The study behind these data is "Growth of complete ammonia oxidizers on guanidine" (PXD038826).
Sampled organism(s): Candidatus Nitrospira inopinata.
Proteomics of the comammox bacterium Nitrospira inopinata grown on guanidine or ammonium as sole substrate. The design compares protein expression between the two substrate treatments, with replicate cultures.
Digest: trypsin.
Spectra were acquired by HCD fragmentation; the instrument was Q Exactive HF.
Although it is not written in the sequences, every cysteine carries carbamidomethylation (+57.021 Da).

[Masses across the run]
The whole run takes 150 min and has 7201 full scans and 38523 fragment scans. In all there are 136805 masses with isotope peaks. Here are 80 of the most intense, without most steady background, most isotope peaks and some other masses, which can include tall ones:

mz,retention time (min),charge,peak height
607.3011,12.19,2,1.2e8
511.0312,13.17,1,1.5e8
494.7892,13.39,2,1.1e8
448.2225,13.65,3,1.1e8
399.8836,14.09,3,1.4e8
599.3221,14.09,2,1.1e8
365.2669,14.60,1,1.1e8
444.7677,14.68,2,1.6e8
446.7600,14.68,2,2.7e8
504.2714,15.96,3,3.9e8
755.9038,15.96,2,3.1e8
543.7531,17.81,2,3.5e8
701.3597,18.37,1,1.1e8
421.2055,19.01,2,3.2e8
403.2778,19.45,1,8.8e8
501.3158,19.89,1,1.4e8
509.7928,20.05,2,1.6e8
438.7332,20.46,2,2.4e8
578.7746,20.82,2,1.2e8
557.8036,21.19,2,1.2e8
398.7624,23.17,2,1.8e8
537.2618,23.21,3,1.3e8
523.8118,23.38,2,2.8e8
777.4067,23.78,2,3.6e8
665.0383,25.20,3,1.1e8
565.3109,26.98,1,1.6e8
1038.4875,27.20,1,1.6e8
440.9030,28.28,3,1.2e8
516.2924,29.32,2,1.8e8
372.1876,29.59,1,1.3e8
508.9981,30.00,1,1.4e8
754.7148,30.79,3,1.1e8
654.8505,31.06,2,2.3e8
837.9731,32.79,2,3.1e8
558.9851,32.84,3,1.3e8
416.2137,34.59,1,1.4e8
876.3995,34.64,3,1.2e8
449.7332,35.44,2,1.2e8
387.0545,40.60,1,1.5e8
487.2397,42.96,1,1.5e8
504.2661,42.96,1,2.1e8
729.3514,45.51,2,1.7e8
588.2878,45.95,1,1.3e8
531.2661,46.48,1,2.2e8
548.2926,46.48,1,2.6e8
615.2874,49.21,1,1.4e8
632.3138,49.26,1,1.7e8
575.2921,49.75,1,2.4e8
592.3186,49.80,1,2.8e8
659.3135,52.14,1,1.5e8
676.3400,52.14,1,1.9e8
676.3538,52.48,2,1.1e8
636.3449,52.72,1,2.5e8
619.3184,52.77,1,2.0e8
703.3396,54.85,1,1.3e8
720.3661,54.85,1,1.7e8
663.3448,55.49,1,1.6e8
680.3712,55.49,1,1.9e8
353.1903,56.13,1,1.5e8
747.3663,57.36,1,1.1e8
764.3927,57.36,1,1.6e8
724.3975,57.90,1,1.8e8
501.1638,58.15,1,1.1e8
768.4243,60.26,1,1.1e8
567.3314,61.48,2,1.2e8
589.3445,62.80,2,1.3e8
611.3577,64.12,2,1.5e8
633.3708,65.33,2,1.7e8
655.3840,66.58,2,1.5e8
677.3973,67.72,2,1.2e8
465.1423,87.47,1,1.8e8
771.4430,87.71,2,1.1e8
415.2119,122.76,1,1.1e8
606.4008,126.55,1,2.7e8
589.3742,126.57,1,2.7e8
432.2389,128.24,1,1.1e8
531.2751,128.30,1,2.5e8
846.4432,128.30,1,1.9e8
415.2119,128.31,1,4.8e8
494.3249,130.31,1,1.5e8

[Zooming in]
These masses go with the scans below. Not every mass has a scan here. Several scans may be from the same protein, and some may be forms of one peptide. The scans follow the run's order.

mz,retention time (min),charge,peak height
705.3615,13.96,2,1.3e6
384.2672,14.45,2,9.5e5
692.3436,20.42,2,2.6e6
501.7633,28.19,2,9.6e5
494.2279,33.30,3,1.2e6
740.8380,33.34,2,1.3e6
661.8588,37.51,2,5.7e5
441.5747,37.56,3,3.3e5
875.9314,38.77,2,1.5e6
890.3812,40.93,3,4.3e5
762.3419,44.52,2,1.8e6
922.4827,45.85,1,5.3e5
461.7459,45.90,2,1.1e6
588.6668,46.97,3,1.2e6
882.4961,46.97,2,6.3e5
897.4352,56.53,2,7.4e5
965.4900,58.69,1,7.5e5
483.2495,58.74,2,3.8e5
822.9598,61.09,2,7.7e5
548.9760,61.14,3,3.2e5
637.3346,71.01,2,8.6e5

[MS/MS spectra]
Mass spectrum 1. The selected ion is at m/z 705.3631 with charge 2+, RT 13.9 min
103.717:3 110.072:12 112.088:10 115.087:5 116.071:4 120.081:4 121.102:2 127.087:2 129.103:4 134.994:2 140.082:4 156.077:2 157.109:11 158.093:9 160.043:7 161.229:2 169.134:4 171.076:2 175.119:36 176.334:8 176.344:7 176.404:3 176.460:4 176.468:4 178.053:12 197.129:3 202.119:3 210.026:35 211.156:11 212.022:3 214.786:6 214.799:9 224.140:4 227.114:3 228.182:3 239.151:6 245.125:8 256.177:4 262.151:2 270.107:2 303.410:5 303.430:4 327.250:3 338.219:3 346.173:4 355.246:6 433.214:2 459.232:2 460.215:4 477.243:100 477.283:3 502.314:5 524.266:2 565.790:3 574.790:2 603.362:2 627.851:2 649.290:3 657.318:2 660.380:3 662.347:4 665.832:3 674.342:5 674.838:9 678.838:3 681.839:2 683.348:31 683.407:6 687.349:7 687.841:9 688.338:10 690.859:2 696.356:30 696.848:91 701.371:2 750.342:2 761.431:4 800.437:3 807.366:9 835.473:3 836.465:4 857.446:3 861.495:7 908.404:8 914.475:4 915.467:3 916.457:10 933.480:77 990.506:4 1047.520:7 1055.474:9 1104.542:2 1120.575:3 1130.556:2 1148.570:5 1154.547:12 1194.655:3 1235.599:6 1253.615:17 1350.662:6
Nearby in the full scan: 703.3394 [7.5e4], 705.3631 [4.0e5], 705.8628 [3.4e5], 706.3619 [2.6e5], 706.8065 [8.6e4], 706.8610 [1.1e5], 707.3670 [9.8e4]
Explained peaks: y1+ at 175.119; y2+ at 262.151; y5+ at 477.243; y7+ at 649.290; y8+ at 750.342; y9+ at 807.366; y10+ at 908.404; y11+ at 1055.474; y12+ at 1154.547; y13+ at 1253.615; b2+ at 256.177; b3+ at 355.246; b4+ at 502.314; b5+ at 603.362; b6+ at 660.380; b7+ at 761.431; b9+ at 933.480; b10+ at 990.506; b11+ at 1047.520; b11++ at 524.266; b12+ at 1148.570; b12++ at 574.790; b13+ at 1235.599; y1-H2O+ at 157.109; y1-NH3+ at 158.093; y2-NH3+ at 245.125; y3-NH3+ at 346.173; y5-H2O+ at 459.232; y5-NH3+ at 460.215; b2-NH3+ at 239.151; b3-NH3+ at 338.219; b8-H2O+ at 800.437; b9-H2O+ at 915.467; b9-NH3+ at 916.457; b12-H2O+ at 1130.556; b12-H2O++ at 565.790; a2+ at 228.182; a3+ at 327.250; a12+ at 1120.575; p-H2O++ at 696.356; p-NH3++ at 696.848; imm. R-NH3 at 112.088; imm. F at 120.081
Sequence: RVVFTGTGDGGTSR
Est. probability: 0.99

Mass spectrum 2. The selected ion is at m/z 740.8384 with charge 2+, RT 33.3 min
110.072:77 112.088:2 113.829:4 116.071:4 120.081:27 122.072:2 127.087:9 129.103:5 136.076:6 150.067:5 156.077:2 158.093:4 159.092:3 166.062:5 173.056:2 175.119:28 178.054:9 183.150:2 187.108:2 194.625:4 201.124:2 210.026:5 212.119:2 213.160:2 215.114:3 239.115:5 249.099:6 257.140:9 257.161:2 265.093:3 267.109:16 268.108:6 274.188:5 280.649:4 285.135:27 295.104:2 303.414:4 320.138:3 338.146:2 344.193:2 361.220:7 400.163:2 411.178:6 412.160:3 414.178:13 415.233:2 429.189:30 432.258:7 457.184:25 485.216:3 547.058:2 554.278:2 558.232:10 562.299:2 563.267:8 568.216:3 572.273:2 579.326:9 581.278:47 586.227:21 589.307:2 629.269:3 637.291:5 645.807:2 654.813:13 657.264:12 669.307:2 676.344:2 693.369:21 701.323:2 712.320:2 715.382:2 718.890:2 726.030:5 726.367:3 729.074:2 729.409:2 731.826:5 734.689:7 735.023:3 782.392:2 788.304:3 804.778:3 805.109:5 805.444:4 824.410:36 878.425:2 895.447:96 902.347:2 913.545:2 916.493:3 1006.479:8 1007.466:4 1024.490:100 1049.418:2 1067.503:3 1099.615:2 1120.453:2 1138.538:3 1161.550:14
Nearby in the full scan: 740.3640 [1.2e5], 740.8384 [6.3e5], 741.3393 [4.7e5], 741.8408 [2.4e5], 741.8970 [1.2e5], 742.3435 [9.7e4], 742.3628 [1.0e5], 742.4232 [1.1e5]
Explained peaks: y1+ at 175.119; y2+ at 274.188; y3+ at 361.220; y4+ at 432.258; y5+ at 579.326; y6+ at 693.369; y7+ at 824.410; y8+ at 895.447; y9+ at 1024.490; y10+ at 1161.550; y10++ at 581.278; y11++ at 654.813; y12++ at 712.320; b2+ at 173.056; b4+ at 457.184; b5+ at 586.227; b6+ at 657.264; b7+ at 788.304; b8+ at 902.347; b9+ at 1049.418; b10+ at 1120.453; y1-NH3+ at 158.093; y2-NH3+ at 257.161; y3-NH3+ at 344.193; y4-NH3+ at 415.233; y5-NH3+ at 562.299; y6-NH3+ at 676.344; y8-NH3+ at 878.425; y9-H2O+ at 1006.479; y9-NH3+ at 1007.466; y10-H2O++ at 572.273; y11-H2O++ at 645.807; b5-H2O+ at 568.216; a4+ at 429.189; a5+ at 558.232; a6+ at 629.269; p-H2O++ at 731.826; int(SV) at 187.108; int(HE-CO) at 239.115; int(HE-H2O) at 249.099; int(FH-CO) at 257.140; int(HE) at 267.109; int(FH) at 285.135; int(HEA-H2O) at 320.138; int(HEA) at 338.146; int(DFH) at 400.163; int(FHE) at 414.178; int(FHEA) at 485.216; imm. H at 110.072; imm. R-NH3 at 112.088; imm. F at 120.081
Sequence: GDFHEAMNFASVR
Est. probability: 0.99

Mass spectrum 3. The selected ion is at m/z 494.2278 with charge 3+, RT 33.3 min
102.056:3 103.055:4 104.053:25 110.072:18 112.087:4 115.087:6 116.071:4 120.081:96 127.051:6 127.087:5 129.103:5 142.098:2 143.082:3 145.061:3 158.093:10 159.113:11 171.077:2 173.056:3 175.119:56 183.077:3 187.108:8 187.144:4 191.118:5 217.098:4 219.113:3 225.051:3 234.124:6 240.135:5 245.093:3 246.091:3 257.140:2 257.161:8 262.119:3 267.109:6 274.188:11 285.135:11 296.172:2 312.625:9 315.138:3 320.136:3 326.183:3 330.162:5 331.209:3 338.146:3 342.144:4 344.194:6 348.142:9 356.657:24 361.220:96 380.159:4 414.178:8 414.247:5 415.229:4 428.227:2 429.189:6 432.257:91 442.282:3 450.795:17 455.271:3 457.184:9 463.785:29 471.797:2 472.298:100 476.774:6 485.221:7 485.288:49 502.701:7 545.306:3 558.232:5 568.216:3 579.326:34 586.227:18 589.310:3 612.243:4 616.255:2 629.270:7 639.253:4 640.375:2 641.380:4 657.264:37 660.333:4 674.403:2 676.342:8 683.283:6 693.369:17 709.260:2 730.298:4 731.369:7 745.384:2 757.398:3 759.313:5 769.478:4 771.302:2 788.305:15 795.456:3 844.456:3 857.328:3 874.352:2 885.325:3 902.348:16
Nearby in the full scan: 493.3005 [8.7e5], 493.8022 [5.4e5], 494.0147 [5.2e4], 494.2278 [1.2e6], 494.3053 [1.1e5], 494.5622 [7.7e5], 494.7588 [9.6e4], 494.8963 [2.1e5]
The same neutral mass as scan 2, at another charge and at about the same time. Shared peaks include that scan's b7+, b8+, y1+, y2+, y3+, y4+, y5+ and y6+.
Explained peaks: y1+ at 175.119; y2+ at 274.188; y3+ at 361.220; y4+ at 432.257; y5+ at 579.326; y6+ at 693.369; b2+ at 173.056; b4+ at 457.184; b5+ at 586.227; b6+ at 657.264; b7+ at 788.305; b8+ at 902.348; y1-NH3+ at 158.093; y2-NH3+ at 257.161; y3-NH3+ at 344.194; y4-H2O+ at 414.247; y4-NH3+ at 415.229; y6-NH3+ at 676.342; b5-H2O+ at 568.216; b6-H2O+ at 639.253; b8-NH3+ at 885.325; a2+ at 145.061; a4+ at 429.189; a5+ at 558.232; a6+ at 629.270; a8+ at 874.352; int(SV-CO) at 159.113; int(SV) at 187.108; int(FA-CO) at 191.118; int(FA) at 219.113; int(NF-CO) at 234.124; int(MN) at 246.091; int(FH-CO) at 257.140; int(NF) at 262.119; int(HE) at 267.109; int(FH) at 285.135; int(HEA-H2O) at 320.136; int(HEA) at 338.146; int(FHE) at 414.178; imm. E at 102.056; imm. M at 104.053; imm. H at 110.072; imm. R-NH3 at 112.087; imm. F at 120.081
Sequence: GDFHEAMNFASVR
Est. probability: 0.99

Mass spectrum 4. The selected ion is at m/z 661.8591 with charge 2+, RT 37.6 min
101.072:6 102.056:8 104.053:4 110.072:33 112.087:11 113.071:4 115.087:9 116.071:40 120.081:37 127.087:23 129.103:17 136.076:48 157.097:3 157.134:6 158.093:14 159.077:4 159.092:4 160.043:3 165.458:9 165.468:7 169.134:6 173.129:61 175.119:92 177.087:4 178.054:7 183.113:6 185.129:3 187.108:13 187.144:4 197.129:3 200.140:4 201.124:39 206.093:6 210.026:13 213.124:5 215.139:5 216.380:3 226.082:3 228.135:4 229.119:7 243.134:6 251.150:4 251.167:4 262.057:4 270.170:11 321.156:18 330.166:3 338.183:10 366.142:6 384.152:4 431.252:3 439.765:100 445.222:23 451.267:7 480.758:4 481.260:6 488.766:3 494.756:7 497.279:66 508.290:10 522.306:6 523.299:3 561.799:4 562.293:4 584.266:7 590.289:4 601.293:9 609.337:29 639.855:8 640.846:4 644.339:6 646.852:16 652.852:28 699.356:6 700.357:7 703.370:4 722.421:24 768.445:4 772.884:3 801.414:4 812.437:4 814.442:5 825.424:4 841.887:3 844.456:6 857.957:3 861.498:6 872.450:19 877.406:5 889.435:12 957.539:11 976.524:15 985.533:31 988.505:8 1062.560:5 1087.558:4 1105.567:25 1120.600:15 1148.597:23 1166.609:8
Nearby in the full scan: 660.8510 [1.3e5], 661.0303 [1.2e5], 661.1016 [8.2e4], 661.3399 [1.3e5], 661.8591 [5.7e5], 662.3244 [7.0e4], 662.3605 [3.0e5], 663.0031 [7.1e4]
Explained peaks: y1+ at 175.119; y2+ at 338.183; y3+ at 451.267; y4+ at 522.306; y5+ at 609.337; y6+ at 722.421; y7++ at 439.765; y8++ at 497.279; y9++ at 561.799; b2+ at 201.124; b3+ at 330.166; b5+ at 601.293; b7+ at 801.414; b8+ at 872.450; b9+ at 985.533; b10+ at 1148.597; y1-NH3+ at 158.093; y2-NH3+ at 321.156; y7-NH3+ at 861.498; y7-NH3++ at 431.252; y8-NH3+ at 976.524; y8-NH3++ at 488.766; y9-NH3+ at 1105.567; b2-H2O+ at 183.113; b5-NH3+ at 584.266; a2+ at 173.129; a8+ at 844.456; a9+ at 957.539; a10+ at 1120.600; p-H2O++ at 652.852; int(AL-CO) at 157.134; int(SA) at 159.077; int(AL) at 185.129; int(LE-CO) at 215.139; int(LE) at 243.134; imm. E at 102.056; imm. R-NH3 at 112.087; imm. Y at 136.076
Sequence: SLEDRISALYR
Est. probability: 0.99

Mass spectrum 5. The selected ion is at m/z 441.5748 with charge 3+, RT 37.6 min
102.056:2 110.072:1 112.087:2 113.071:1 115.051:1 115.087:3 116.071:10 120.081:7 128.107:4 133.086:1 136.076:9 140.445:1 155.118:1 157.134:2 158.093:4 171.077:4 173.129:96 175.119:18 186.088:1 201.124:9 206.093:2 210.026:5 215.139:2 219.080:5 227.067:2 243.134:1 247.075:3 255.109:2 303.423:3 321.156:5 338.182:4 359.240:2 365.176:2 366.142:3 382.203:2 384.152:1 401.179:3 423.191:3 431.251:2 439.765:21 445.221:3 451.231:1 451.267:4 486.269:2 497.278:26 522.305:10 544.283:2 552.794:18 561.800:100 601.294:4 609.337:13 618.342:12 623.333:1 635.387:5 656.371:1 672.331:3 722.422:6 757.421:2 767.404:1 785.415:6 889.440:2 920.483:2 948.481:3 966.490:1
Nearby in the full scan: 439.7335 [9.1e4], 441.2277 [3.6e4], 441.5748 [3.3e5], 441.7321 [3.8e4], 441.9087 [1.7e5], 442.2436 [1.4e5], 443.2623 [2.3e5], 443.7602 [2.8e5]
The same neutral mass as scan 4, at another charge and at about the same time. Shared peaks include that scan's y2+, y3+, y4+, y5+, y6+, y7++, y8++ and y9++.
Explained peaks: y1+ at 175.119; y2+ at 338.182; y3+ at 451.267; y4+ at 522.305; y5+ at 609.337; y6+ at 722.422; y7++ at 439.765; y8++ at 497.278; y9++ at 561.800; y10++ at 618.342; b2+ at 201.124; b5+ at 601.294; y1-NH3+ at 158.093; y2-NH3+ at 321.156; y7-NH3++ at 431.251; y9-H2O++ at 552.794; a2+ at 173.129; int(LE-CO) at 215.139; int(LE) at 243.134; int(EDR) at 401.179; imm. E at 102.056; imm. R-NH3 at 112.087; imm. Y at 136.076
Sequence: SLEDRISALYR
Est. probability: 0.99

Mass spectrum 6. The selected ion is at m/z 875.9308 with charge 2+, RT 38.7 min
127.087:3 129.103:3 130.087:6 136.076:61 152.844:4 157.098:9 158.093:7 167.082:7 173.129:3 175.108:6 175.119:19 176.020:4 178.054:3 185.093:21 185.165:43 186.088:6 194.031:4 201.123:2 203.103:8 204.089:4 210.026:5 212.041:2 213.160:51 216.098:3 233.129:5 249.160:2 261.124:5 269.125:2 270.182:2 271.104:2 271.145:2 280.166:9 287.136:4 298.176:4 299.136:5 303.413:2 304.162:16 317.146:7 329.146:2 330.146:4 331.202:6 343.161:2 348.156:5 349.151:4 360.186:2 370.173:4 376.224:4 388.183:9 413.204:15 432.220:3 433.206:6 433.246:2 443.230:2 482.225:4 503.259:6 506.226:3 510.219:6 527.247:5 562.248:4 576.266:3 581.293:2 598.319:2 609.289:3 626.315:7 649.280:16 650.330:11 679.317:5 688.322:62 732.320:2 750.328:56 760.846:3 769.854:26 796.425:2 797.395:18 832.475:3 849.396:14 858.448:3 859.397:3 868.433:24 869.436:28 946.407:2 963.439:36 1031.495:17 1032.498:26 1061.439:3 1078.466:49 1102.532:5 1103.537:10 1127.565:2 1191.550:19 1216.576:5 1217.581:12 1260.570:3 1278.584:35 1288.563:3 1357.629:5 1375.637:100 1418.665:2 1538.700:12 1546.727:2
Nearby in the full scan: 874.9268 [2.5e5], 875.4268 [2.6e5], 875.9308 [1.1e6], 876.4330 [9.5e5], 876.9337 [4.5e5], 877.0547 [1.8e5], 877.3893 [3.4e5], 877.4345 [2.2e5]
Explained peaks: y1+ at 175.119; y2+ at 304.162; y3+ at 433.206; y4+ at 562.248; y5+ at 649.280; y6+ at 750.328; y7+ at 849.396; y8+ at 963.439; y8++ at 482.225; y9+ at 1078.466; y10+ at 1191.550; y11+ at 1278.584; y12+ at 1375.637; y12++ at 688.322; y13+ at 1538.700; y13++ at 769.854; b2+ at 213.160; b3+ at 376.224; y1-NH3+ at 158.093; y2-NH3+ at 287.136; y6-H2O+ at 732.320; y8-NH3+ at 946.407; y9-NH3+ at 1061.439; y11-H2O+ at 1260.570; y12-H2O+ at 1357.629; y12-H2O++ at 679.317; y13-H2O++ at 760.846; a2+ at 185.165; int(PS-CO) at 157.098; int(PS-H2O) at 167.082; int(SI-CO) at 173.129; int(PS) at 185.093; int(SI) at 201.123; int(YP-CO) at 233.129; int(YP) at 261.124; int(PSI-H2O) at 280.166; int(PSI) at 298.176; int(DNV) at 329.146; int(YPS-H2O) at 330.146; int(IDN) at 343.161; int(YPS) at 348.156; int(PSID) at 413.204; int(PSIDN) at 527.247; int(PSIDNV) at 626.315; imm. Y at 136.076
Sequence: VLYPSIDNVTSEEER
Est. probability: 0.99

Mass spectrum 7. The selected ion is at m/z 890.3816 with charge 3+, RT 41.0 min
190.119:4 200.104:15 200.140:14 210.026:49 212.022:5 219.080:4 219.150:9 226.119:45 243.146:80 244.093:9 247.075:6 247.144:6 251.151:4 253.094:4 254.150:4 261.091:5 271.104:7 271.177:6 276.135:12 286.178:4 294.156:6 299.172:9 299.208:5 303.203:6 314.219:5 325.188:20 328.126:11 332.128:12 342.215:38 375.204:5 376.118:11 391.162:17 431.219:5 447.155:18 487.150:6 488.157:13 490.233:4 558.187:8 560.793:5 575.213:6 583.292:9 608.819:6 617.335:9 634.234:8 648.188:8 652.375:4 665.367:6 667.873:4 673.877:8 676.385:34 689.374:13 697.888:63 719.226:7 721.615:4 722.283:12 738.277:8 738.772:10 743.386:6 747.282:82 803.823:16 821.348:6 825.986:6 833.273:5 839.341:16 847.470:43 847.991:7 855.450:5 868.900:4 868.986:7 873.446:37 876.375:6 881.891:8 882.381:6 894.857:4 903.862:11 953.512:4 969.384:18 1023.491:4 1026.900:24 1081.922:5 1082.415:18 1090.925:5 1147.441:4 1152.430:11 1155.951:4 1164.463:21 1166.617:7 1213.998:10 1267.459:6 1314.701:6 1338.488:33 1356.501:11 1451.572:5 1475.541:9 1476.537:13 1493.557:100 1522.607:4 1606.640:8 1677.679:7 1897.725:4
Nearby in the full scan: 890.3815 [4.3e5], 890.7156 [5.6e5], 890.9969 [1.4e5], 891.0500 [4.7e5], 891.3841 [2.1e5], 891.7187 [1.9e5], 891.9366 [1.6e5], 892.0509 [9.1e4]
Explained peaks: y2+ at 271.104; y3+ at 328.126; y4+ at 488.157; y5+ at 648.188; y6+ at 719.226; y7+ at 833.273; y9+ at 1152.430; y10+ at 1267.459; y10++ at 634.234; y12+ at 1493.557; y12++ at 747.282; y13+ at 1606.640; y13++ at 803.823; y14+ at 1677.679; y14++ at 839.341; y15++ at 903.862; y16++ at 969.384; y17++ at 1026.900; y18++ at 1090.925; y19++ at 1164.463; y20++ at 1213.998; b2+ at 243.146; b3+ at 342.215; y2-H2O+ at 253.094; y12-H2O+ at 1475.541; y12-NH3+ at 1476.537; y12-H2O++ at 738.277; y12-NH3++ at 738.772; y15-H2O++ at 894.857; y18-H2O++ at 1081.922; y18-NH3++ at 1082.415; y19-NH3++ at 1155.951; b2-NH3+ at 226.119; b3-NH3+ at 325.188; a3+ at 314.219; int(DM-CO) at 219.080; int(VF-CO) at 219.150; int(QD) at 244.093; int(DM) at 247.075; int(VF) at 247.144; int(ME) at 261.091; int(K[+43.0058]V) at 271.177; int(FQ) at 276.135; int(MEA) at 332.128; int(VFQ) at 375.204; int(DME) at 376.118; int(FQD) at 391.162; int(DMEA) at 447.155; int(VFQD) at 490.233
Sequence: AK[+43.0058]VFQDMEAIPEDRYNACCGDH
Est. probability: 0.90

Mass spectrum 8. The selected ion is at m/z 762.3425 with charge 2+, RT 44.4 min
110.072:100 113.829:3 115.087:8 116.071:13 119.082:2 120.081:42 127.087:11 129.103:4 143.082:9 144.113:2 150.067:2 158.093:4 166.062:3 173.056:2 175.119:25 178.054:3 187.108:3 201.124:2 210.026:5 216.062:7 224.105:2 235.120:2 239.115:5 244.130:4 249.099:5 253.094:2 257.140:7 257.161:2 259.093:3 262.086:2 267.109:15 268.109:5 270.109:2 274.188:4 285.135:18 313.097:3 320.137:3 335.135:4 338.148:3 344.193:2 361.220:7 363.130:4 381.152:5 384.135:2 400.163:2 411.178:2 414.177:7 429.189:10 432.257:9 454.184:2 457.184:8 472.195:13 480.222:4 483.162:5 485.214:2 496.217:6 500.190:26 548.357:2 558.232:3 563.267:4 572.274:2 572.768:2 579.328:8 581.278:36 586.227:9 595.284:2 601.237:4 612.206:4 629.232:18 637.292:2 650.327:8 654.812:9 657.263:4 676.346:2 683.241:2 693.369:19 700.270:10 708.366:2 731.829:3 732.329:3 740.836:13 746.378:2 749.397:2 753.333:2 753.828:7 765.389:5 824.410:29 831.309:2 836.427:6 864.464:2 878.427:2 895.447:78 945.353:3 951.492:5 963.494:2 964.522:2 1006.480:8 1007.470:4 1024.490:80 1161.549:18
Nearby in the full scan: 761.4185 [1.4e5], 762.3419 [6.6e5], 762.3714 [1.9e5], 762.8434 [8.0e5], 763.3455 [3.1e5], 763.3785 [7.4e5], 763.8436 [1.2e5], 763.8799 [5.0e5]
Against scan 2, this peptide measures about 43.01 Da heavier. Recurring here: scan 2's y5+, y6+, y7+, y8+, y9+, y10+, y10++ and y11++. Shifted by that mass: scan 2's b2+ to 216.062, b4+ to 500.190, b5+ to 629.232, b6+ to 700.270, b7+ to 831.309.
Explained peaks: y1+ at 175.119; y2+ at 274.188; y3+ at 361.220; y4+ at 432.257; y5+ at 579.328; y6+ at 693.369; y7+ at 824.410; y8+ at 895.447; y9+ at 1024.490; y10+ at 1161.549; y10++ at 581.278; y11++ at 654.812; b2+ at 216.062; b3+ at 363.130; b4+ at 500.190; b5+ at 629.232; b6+ at 700.270; b7+ at 831.309; b8+ at 945.353; y1-NH3+ at 158.093; y2-NH3+ at 257.161; y3-NH3+ at 344.193; y6-NH3+ at 676.346; y8-NH3+ at 878.427; y9-H2O+ at 1006.480; y9-NH3+ at 1007.470; y10-H2O++ at 572.274; y10-NH3++ at 572.768; a3+ at 335.135; a4+ at 472.195; a5+ at 601.237; p-H2O++ at 753.333; p-NH3++ at 753.828; int(SV) at 187.108; int(HE-CO) at 239.115; int(HE-H2O) at 249.099; int(FH-CO) at 257.140; int(HE) at 267.109; int(FH) at 285.135; int(HEA-H2O) at 320.137; int(HEA) at 338.148; int(DFH) at 400.163; int(FHE) at 414.177; int(FHEA) at 485.214; imm. H at 110.072; imm. F at 120.081
Sequence: [+43.0058]-GDFHEAMNFASVR
Est. probability: 0.85

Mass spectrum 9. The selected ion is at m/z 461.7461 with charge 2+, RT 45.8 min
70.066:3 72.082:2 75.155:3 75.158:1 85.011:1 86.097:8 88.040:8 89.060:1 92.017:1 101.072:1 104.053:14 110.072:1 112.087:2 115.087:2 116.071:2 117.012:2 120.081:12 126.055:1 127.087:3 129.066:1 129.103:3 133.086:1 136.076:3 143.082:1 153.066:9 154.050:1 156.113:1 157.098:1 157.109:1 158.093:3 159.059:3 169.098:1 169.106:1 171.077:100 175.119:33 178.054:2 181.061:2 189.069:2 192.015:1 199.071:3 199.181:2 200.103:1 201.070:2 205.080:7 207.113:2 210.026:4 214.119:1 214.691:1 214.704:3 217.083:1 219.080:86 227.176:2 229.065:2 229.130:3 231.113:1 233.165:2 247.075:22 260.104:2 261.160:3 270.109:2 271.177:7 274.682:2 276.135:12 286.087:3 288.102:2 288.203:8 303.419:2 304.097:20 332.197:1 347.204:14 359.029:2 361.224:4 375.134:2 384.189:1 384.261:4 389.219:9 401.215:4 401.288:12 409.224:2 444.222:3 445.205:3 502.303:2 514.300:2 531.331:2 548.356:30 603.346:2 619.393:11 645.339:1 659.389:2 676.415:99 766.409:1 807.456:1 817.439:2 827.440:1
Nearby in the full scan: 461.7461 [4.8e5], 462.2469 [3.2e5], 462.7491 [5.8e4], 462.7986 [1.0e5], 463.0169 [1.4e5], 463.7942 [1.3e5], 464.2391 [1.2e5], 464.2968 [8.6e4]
Explained peaks: y1+ at 175.119; y2+ at 288.203; y3+ at 401.288; y4+ at 548.356; y4++ at 274.682; y5+ at 619.393; y6+ at 676.415; y7+ at 807.456; b2+ at 247.075; b3+ at 304.097; b4+ at 375.134; y1-H2O+ at 157.109; y1-NH3+ at 158.093; y2-NH3+ at 271.177; y3-NH3+ at 384.261; y4-NH3+ at 531.331; y6-NH3+ at 659.389; b2-H2O+ at 229.065; b3-H2O+ at 286.087; a1+ at 88.040; a2+ at 219.080; int(GA-CO) at 101.072; int(GA) at 129.066; int(MG) at 189.069; int(LI-CO) at 199.181; int(LI) at 227.176; int(FL-CO) at 233.165; int(MGA) at 260.104; int(FL) at 261.160; int(GAF) at 276.135; int(AFL) at 332.197; int(GAFL) at 389.219; imm. L/I at 86.097; imm. M at 104.053; imm. R-NH3 at 112.087; imm. F at 120.081
Sequence: DMGAFLIR
Est. probability: 0.99

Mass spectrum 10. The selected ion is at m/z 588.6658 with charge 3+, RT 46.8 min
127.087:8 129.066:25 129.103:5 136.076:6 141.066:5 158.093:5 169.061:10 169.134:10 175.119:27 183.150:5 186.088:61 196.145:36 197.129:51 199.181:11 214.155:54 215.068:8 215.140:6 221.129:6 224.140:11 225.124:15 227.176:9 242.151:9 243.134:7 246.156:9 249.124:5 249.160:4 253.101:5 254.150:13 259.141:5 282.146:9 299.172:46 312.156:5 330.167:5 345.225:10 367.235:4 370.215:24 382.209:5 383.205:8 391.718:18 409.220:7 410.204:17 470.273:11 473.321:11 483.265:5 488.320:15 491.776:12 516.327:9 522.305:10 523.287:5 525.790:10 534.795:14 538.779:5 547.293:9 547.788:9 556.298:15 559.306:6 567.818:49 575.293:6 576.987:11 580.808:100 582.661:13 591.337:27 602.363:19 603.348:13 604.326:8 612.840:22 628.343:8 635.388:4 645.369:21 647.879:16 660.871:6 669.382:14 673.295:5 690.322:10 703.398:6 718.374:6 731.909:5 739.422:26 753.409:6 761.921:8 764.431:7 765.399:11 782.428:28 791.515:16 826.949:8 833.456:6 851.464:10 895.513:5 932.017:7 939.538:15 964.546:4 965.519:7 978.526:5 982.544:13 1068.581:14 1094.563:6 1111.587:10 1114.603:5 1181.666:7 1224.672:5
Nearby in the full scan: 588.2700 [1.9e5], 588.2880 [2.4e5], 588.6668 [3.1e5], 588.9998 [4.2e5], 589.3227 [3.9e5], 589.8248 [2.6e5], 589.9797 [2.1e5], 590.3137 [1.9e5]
Explained peaks: y1+ at 175.119; y2+ at 246.156; y3+ at 345.225; y4+ at 516.327; y5+ at 645.369; y6++ at 391.718; y7+ at 895.513; y8++ at 491.776; y9+ at 1111.587; y9++ at 556.298; y10+ at 1224.672; y10++ at 612.840; y11++ at 669.382; y13++ at 761.921; b2+ at 242.151; b3+ at 299.172; y1-NH3+ at 158.093; y5-NH3+ at 628.343; y6-NH3++ at 383.205; y8-NH3++ at 483.265; y9-NH3+ at 1094.563; y9-H2O++ at 547.293; y9-NH3++ at 547.788; y10-NH3++ at 604.326; y11-NH3++ at 660.871; y13-NH3++ at 753.409; b2-H2O+ at 224.140; b2-NH3+ at 225.124; b3-NH3+ at 282.146; b4-H2O+ at 409.220; b4-NH3+ at 410.204; b5-H2O+ at 522.305; b5-NH3+ at 523.287; b6-H2O+ at 635.388; b7-H2O+ at 764.431; b8-H2O+ at 851.464; b9-H2O+ at 964.546; a2+ at 214.155; p-H2O+++ at 582.661; int(GQ) at 186.088; int(LL-CO) at 199.181; int(LE-CO) at 215.140; int(LL) at 227.176; int(LE) at 243.134; int(LES-H2O) at 312.156; int(LES) at 330.167
Sequence: QIGQLLESIHEK[+43.0058]VAR
Est. probability: 0.90

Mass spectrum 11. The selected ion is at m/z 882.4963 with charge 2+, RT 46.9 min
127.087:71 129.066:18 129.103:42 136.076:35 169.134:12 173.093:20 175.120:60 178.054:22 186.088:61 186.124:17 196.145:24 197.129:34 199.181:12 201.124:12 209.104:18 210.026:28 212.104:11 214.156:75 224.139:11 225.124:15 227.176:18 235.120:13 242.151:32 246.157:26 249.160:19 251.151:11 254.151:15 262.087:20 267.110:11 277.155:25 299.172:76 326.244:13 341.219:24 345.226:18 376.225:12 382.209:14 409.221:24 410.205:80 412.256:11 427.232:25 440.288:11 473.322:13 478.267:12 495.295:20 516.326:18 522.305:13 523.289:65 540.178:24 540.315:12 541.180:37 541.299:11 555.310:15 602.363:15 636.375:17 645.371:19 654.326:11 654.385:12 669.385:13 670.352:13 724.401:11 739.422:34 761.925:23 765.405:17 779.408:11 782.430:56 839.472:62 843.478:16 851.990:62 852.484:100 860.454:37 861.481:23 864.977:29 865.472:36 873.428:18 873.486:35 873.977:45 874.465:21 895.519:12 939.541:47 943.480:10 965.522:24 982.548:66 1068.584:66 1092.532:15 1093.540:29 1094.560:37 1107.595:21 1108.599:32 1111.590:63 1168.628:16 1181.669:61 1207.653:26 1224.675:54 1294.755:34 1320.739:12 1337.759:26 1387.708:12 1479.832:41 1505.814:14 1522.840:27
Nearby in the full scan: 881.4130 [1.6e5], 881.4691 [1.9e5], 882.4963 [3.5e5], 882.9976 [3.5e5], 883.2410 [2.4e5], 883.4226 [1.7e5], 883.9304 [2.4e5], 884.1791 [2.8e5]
Same neutral mass as scan 10, at another charge and at about the same time. The peaks in common include that scan's y3+, y4+, y5+, y7+, y9+, y10+, y11++ and y13++.
Explained peaks: y1+ at 175.120; y2+ at 246.157; y3+ at 345.226; y4+ at 516.326; y5+ at 645.371; y7+ at 895.519; y9+ at 1111.590; y10+ at 1224.675; y11+ at 1337.759; y11++ at 669.385; y13+ at 1522.840; y13++ at 761.925; b2+ at 242.151; b3+ at 299.172; b4+ at 427.232; b5+ at 540.315; y9-NH3+ at 1094.560; y10-NH3+ at 1207.653; y11-NH3+ at 1320.739; y12-H2O++ at 724.401; y13-NH3+ at 1505.814; b2-H2O+ at 224.139; b2-NH3+ at 225.124; b4-H2O+ at 409.221; b4-NH3+ at 410.205; b5-H2O+ at 522.305; b5-NH3+ at 523.289; b6-NH3+ at 636.375; a2+ at 214.156; p-H2O++ at 873.486; p-NH3++ at 873.977; int(GQ) at 186.088; int(LL-CO) at 199.181; int(SI) at 201.124; int(LL) at 227.176; int(IH) at 251.151; int(HE) at 267.110; int(IGQL) at 412.256
Sequence: QIGQLLESIHEK[+43.0058]VAR
Est. probability: 0.85

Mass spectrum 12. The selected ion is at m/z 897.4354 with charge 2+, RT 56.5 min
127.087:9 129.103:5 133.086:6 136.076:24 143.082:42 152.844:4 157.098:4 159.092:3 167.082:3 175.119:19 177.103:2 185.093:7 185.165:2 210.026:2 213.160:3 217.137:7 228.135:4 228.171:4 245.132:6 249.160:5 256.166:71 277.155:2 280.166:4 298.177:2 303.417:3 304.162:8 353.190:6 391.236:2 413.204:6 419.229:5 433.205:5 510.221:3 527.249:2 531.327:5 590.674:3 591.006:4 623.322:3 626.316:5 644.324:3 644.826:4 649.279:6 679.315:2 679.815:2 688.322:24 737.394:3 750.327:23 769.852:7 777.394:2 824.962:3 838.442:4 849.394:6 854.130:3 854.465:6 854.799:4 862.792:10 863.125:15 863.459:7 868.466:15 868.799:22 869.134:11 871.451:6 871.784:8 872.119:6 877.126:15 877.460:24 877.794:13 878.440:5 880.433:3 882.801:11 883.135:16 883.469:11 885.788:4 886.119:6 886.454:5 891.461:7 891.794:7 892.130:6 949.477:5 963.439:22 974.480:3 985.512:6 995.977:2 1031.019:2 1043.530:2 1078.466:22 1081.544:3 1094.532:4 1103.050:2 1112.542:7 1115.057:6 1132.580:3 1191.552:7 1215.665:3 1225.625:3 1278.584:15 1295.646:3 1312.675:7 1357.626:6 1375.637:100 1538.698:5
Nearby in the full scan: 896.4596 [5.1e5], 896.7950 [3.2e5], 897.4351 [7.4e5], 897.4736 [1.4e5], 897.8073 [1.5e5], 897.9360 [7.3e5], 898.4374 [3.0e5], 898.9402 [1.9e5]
Relative to scan 6, the neutral mass is about 43.01 Da heavier. Recurring here: scan 6's y8+, y9+, y10+, y11+, y12+, y12++, y13+ and y13++. Moved by the same mass: scan 6's b2+ to 256.166, b3+ to 419.229.
Explained peaks: y1+ at 175.119; y2+ at 304.162; y3+ at 433.205; y5+ at 649.279; y6+ at 750.327; y7+ at 849.394; y8+ at 963.439; y9+ at 1078.466; y10+ at 1191.552; y11+ at 1278.584; y12+ at 1375.637; y12++ at 688.322; y13+ at 1538.698; y13++ at 769.852; b1+ at 143.082; b2+ at 256.166; b3+ at 419.229; y12-H2O+ at 1357.626; y12-H2O++ at 679.315; y12-NH3++ at 679.815; a2+ at 228.171; a3+ at 391.236; int(PS-CO) at 157.098; int(PS-H2O) at 167.082; int(PS) at 185.093; int(LY-CO) at 249.160; int(LY) at 277.155; int(PSI-H2O) at 280.166; int(PSI) at 298.177; int(PSID) at 413.204; int(PSIDN) at 527.249; int(PSIDNV) at 626.316; imm. Y at 136.076
Sequence: [+43.0058]-VLYPSIDNVTSEEER
Est. probability: 0.85

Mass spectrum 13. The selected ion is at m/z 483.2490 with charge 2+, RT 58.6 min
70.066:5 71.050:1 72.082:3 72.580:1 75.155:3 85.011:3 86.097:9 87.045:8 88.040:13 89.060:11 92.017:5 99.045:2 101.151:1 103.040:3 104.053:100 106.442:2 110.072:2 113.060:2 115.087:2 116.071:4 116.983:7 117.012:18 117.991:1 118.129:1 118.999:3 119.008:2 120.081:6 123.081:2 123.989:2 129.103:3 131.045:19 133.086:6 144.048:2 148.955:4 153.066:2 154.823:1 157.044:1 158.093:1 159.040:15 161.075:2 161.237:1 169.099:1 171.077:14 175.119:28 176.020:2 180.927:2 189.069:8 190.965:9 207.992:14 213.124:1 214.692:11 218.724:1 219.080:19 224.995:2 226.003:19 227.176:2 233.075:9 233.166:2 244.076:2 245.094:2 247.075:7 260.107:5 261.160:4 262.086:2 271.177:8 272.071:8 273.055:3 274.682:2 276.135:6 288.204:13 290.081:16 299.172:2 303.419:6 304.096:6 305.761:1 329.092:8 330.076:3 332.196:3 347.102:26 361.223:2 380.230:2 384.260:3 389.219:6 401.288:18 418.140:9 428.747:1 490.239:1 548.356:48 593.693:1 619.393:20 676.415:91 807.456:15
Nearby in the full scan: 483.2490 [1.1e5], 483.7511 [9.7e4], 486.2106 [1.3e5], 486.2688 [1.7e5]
Against scan 9, the neutral mass is about 43.01 Da heavier. The peaks in common include that scan's y1+, y2+, y3+, y4+, y4++, y5+, y6+ and y7+. Shifted by that mass: that scan's b2+ to 290.081, b3+ to 347.102, b4+ to 418.140.
Explained peaks: y1+ at 175.119; y2+ at 288.204; y3+ at 401.288; y4+ at 548.356; y4++ at 274.682; y5+ at 619.393; y6+ at 676.415; y7+ at 807.456; b1+ at 159.040; b2+ at 290.081; b3+ at 347.102; b4+ at 418.140; y1-NH3+ at 158.093; y2-NH3+ at 271.177; y3-NH3+ at 384.260; b2-H2O+ at 272.071; b3-H2O+ at 329.092; a1+ at 131.045; a2+ at 262.086; int(MG-CO) at 161.075; int(MG) at 189.069; int(LI) at 227.176; int(FL-CO) at 233.166; int(MGA) at 260.107; int(FL) at 261.160; int(GAF) at 276.135; int(AFL) at 332.196; int(GAFL) at 389.219; imm. L/I at 86.097; imm. D at 88.040; imm. M at 104.053; imm. F at 120.081
Sequence: [+43.0058]-DMGAFLIR
Est. probability: 0.90

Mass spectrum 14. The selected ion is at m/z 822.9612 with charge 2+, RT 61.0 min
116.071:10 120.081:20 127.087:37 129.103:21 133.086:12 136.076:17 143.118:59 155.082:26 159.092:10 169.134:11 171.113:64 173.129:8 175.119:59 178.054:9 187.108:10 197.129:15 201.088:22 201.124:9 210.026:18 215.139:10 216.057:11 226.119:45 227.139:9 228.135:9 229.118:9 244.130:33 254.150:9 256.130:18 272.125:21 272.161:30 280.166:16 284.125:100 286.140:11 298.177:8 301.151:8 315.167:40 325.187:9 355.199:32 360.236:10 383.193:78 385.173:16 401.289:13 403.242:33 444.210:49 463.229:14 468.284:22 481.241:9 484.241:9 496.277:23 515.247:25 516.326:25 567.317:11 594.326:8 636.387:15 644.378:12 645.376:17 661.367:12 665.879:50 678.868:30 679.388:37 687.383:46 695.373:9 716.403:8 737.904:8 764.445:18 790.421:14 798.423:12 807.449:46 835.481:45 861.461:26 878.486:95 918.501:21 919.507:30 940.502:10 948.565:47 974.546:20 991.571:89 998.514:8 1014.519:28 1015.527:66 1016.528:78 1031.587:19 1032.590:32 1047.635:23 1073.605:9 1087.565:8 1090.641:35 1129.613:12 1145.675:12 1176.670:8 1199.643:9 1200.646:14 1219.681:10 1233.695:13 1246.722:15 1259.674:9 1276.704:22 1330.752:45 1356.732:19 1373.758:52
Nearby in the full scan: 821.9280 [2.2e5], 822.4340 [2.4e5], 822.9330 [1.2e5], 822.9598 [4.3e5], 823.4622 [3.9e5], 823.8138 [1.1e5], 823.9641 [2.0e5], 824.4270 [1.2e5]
Explained peaks: y1+ at 175.119; y3+ at 403.242; y4+ at 516.326; y5+ at 679.388; y6+ at 807.449; y7+ at 878.486; y8+ at 991.571; y9+ at 1090.641; y10+ at 1219.681; y11+ at 1276.704; y12+ at 1373.758; y12++ at 687.383; y13++ at 737.904; b2+ at 171.113; b3+ at 272.161; y6-NH3+ at 790.421; y7-NH3+ at 861.461; y8-NH3+ at 974.546; y9-NH3+ at 1073.605; y11-NH3+ at 1259.674; y12-NH3+ at 1356.732; y12-NH3++ at 678.868; b3-H2O+ at 254.150; a2+ at 143.118; int(TPG) at 256.130; int(PGE) at 284.125; int(GEV) at 286.140; int(PGEV) at 383.193; int(TPGE) at 385.173; int(PGEVL) at 496.277; int(PGEVLA) at 567.317; imm. Y at 136.076
Sequence: GITPGEVLAQYLGK[+43.0058]R
Est. probability: 0.85

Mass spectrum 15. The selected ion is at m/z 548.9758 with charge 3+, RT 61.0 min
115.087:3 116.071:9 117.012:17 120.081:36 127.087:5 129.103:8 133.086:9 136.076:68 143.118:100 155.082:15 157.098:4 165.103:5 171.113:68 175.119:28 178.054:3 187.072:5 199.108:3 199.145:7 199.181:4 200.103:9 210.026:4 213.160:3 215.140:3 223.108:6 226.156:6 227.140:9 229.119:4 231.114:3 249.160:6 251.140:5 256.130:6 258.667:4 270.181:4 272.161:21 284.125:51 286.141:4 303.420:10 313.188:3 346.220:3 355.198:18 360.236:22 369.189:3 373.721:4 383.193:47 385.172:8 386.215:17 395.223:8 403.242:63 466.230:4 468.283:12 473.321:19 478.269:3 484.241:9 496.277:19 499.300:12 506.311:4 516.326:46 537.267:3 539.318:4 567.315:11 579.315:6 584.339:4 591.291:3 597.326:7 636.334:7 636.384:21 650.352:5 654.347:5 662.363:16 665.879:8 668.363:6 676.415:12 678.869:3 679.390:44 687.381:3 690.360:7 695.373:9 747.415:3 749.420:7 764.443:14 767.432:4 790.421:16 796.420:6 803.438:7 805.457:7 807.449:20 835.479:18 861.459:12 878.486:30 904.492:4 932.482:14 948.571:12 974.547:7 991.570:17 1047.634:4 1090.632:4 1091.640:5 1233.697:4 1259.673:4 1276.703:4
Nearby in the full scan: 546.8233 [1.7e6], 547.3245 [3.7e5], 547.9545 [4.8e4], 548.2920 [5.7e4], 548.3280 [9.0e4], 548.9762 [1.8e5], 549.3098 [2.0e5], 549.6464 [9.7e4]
Same neutral mass as scan 14, at another charge and at about the same time. Shared peaks include that scan's y4+, y5+, y6+, y7+, y8+, y9+, y11+ and y12++.
Explained peaks: y1+ at 175.119; y2+ at 346.220; y3+ at 403.242; y4+ at 516.326; y4++ at 258.667; y5+ at 679.390; y6+ at 807.449; y7+ at 878.486; y8+ at 991.570; y9+ at 1090.632; y11+ at 1276.703; y12++ at 687.381; b2+ at 171.113; b3+ at 272.161; b7+ at 654.347; b8+ at 767.432; y2-NH3++ at 165.103; y3-NH3+ at 386.215; y4-NH3+ at 499.300; y5-NH3+ at 662.363; y6-NH3+ at 790.421; y7-NH3+ at 861.459; y8-NH3+ at 974.547; y11-NH3+ at 1259.673; y12-NH3++ at 678.869; b6-H2O+ at 537.267; b7-H2O+ at 636.334; b8-H2O+ at 749.420; a2+ at 143.118; int(PG-CO) at 127.087; int(PG) at 155.082; int(GE) at 187.072; int(TP) at 199.108; int(AQ) at 200.103; int(VL) at 213.160; int(IT) at 215.140; int(EV) at 229.119; int(TPG) at 256.130; int(PGE) at 284.125; int(GEV) at 286.141; int(LAQ) at 313.188; int(PGEV) at 383.193; int(TPGE) at 385.172; int(PGEVL) at 496.277; int(PGEVLA) at 567.315; imm. Y at 136.076; y9+ isotope at 1091.640
Sequence: GITPGEVLAQYLGK[+43.0058]R
Est. probability: 0.90

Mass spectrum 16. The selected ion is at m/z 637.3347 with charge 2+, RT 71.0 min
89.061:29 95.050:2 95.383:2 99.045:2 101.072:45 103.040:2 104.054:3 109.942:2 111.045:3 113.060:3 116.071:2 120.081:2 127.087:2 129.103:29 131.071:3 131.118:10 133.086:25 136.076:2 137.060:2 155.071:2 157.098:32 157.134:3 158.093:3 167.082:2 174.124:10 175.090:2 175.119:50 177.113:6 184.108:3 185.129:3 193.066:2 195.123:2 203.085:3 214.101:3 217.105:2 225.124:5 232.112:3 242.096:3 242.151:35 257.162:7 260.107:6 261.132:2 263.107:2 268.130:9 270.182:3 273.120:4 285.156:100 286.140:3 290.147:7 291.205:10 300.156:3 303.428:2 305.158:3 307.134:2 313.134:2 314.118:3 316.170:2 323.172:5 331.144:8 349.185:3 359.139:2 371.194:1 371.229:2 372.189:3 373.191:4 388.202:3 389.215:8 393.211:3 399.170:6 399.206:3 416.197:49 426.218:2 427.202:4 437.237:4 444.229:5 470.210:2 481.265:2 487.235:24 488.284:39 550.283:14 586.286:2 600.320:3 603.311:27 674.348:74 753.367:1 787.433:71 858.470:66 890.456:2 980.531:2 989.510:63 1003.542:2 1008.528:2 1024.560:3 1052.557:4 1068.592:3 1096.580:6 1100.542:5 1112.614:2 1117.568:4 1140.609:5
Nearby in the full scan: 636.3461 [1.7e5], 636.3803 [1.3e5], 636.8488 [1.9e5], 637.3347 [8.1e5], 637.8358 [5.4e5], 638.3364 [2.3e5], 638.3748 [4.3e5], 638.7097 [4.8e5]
Explained peaks: y1+ at 175.119; y2+ at 290.147; y3+ at 389.215; y4+ at 488.284; y5+ at 603.311; y6+ at 674.348; y7+ at 787.433; y8+ at 858.470; y9+ at 989.510; y10+ at 1117.568; b1+ at 157.098; b2+ at 285.156; b3+ at 416.197; b4+ at 487.235; b5+ at 600.320; y1-NH3+ at 158.093; y2-NH3+ at 273.120; y3-NH3+ at 372.189; y5-NH3+ at 586.286; y10-NH3+ at 1100.542; y10-H2O++ at 550.283; b2-NH3+ at 268.130; b3-NH3+ at 399.170; b4-NH3+ at 470.210; a1+ at 129.103; a2+ at 257.162; a3+ at 388.202; int(AI-CO) at 157.134; int(MA-CO) at 175.090; int(AI) at 185.129; int(MA) at 203.085; int(QM-CO) at 232.112; int(QM) at 260.107; int(ADV) at 286.140; int(IAD) at 300.156; int(MAI) at 316.170; int(QMA) at 331.144; int(AIAD) at 371.194; int(QMAI) at 444.229; imm. Q at 101.072; imm. M at 104.054
Sequence: [+43.0058]-LQMAIADVVDR
Est. probability: 0.90

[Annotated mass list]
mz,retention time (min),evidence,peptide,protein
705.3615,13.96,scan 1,RVVFTGTGDGGTSR,"Putative Pyruvate dehydrogenase E1 component, subunit alpha (A0A0S4KU64)"
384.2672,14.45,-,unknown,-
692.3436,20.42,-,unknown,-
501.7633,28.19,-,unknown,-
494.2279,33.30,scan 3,GDFHEAMNFASVR,"Putative Pyruvate dehydrogenase E1 component, subunit alpha (A0A0S4KU64)"
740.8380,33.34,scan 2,GDFHEAMNFASVR,"Putative Pyruvate dehydrogenase E1 component, subunit alpha (A0A0S4KU64)"
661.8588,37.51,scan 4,SLEDRISALYR,"Putative Pyruvate dehydrogenase E1 component, subunit alpha (A0A0S4KU64)"
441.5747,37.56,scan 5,SLEDRISALYR,"Putative Pyruvate dehydrogenase E1 component, subunit alpha (A0A0S4KU64)"
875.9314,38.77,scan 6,VLYPSIDNVTSEEER,Hemerythrin-like domain-containing protein (A0A0S4KQH7)
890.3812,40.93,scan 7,AK[+43.0058]VFQDMEAIPEDRYNACCGDH,Hemerythrin-like domain-containing protein (A0A0S4KQH7)
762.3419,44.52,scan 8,[+43.0058]-GDFHEAMNFASVR,"Putative Pyruvate dehydrogenase E1 component, subunit alpha (A0A0S4KU64)"
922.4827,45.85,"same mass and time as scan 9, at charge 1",DMGAFLIR,"Putative Pyruvate dehydrogenase E1 component, subunit alpha (A0A0S4KU64)"
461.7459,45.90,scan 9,DMGAFLIR,"Putative Pyruvate dehydrogenase E1 component, subunit alpha (A0A0S4KU64)"
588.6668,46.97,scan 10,QIGQLLESIHEK[+43.0058]VAR,Hemerythrin-like domain-containing protein (A0A0S4KQH7)
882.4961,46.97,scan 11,QIGQLLESIHEK[+43.0058]VAR,Hemerythrin-like domain-containing protein (A0A0S4KQH7)
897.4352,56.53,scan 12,[+43.0058]-VLYPSIDNVTSEEER,Hemerythrin-like domain-containing protein (A0A0S4KQH7)
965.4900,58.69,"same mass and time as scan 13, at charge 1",[+43.0058]-DMGAFLIR,"Putative Pyruvate dehydrogenase E1 component, subunit alpha (A0A0S4KU64)"
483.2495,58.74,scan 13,[+43.0058]-DMGAFLIR,"Putative Pyruvate dehydrogenase E1 component, subunit alpha (A0A0S4KU64)"
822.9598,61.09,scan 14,GITPGEVLAQYLGK[+43.0058]R,"Putative Pyruvate dehydrogenase E1 component, subunit alpha (A0A0S4KU64)"
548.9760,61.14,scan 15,GITPGEVLAQYLGK[+43.0058]R,"Putative Pyruvate dehydrogenase E1 component, subunit alpha (A0A0S4KU64)"
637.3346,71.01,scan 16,[+43.0058]-LQMAIADVVDR,"Putative Pyruvate dehydrogenase E1 component, subunit alpha (A0A0S4KU64)"

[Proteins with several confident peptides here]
- Scans 1, 2, 3, 4, 5, 8, 9, 13, 14, 15 and 16: 6 peptides of Putative Pyruvate dehydrogenase E1 component, subunit alpha (NITINOP_0949, A0A0S4KU64, Candidatus Nitrospira). These scans cover residues 27-37, 74-96, 144-170 and 191-201 of its 333 residues.
- Scans 6, 7, 10, 11 and 12: 3 peptides of Hemerythrin-like domain-containing protein (NITINOP_0618, A0A0S4KQH7, Candidatus Nitrospira). These scans cover residues 83-97 and 123-159 of its 159 residues.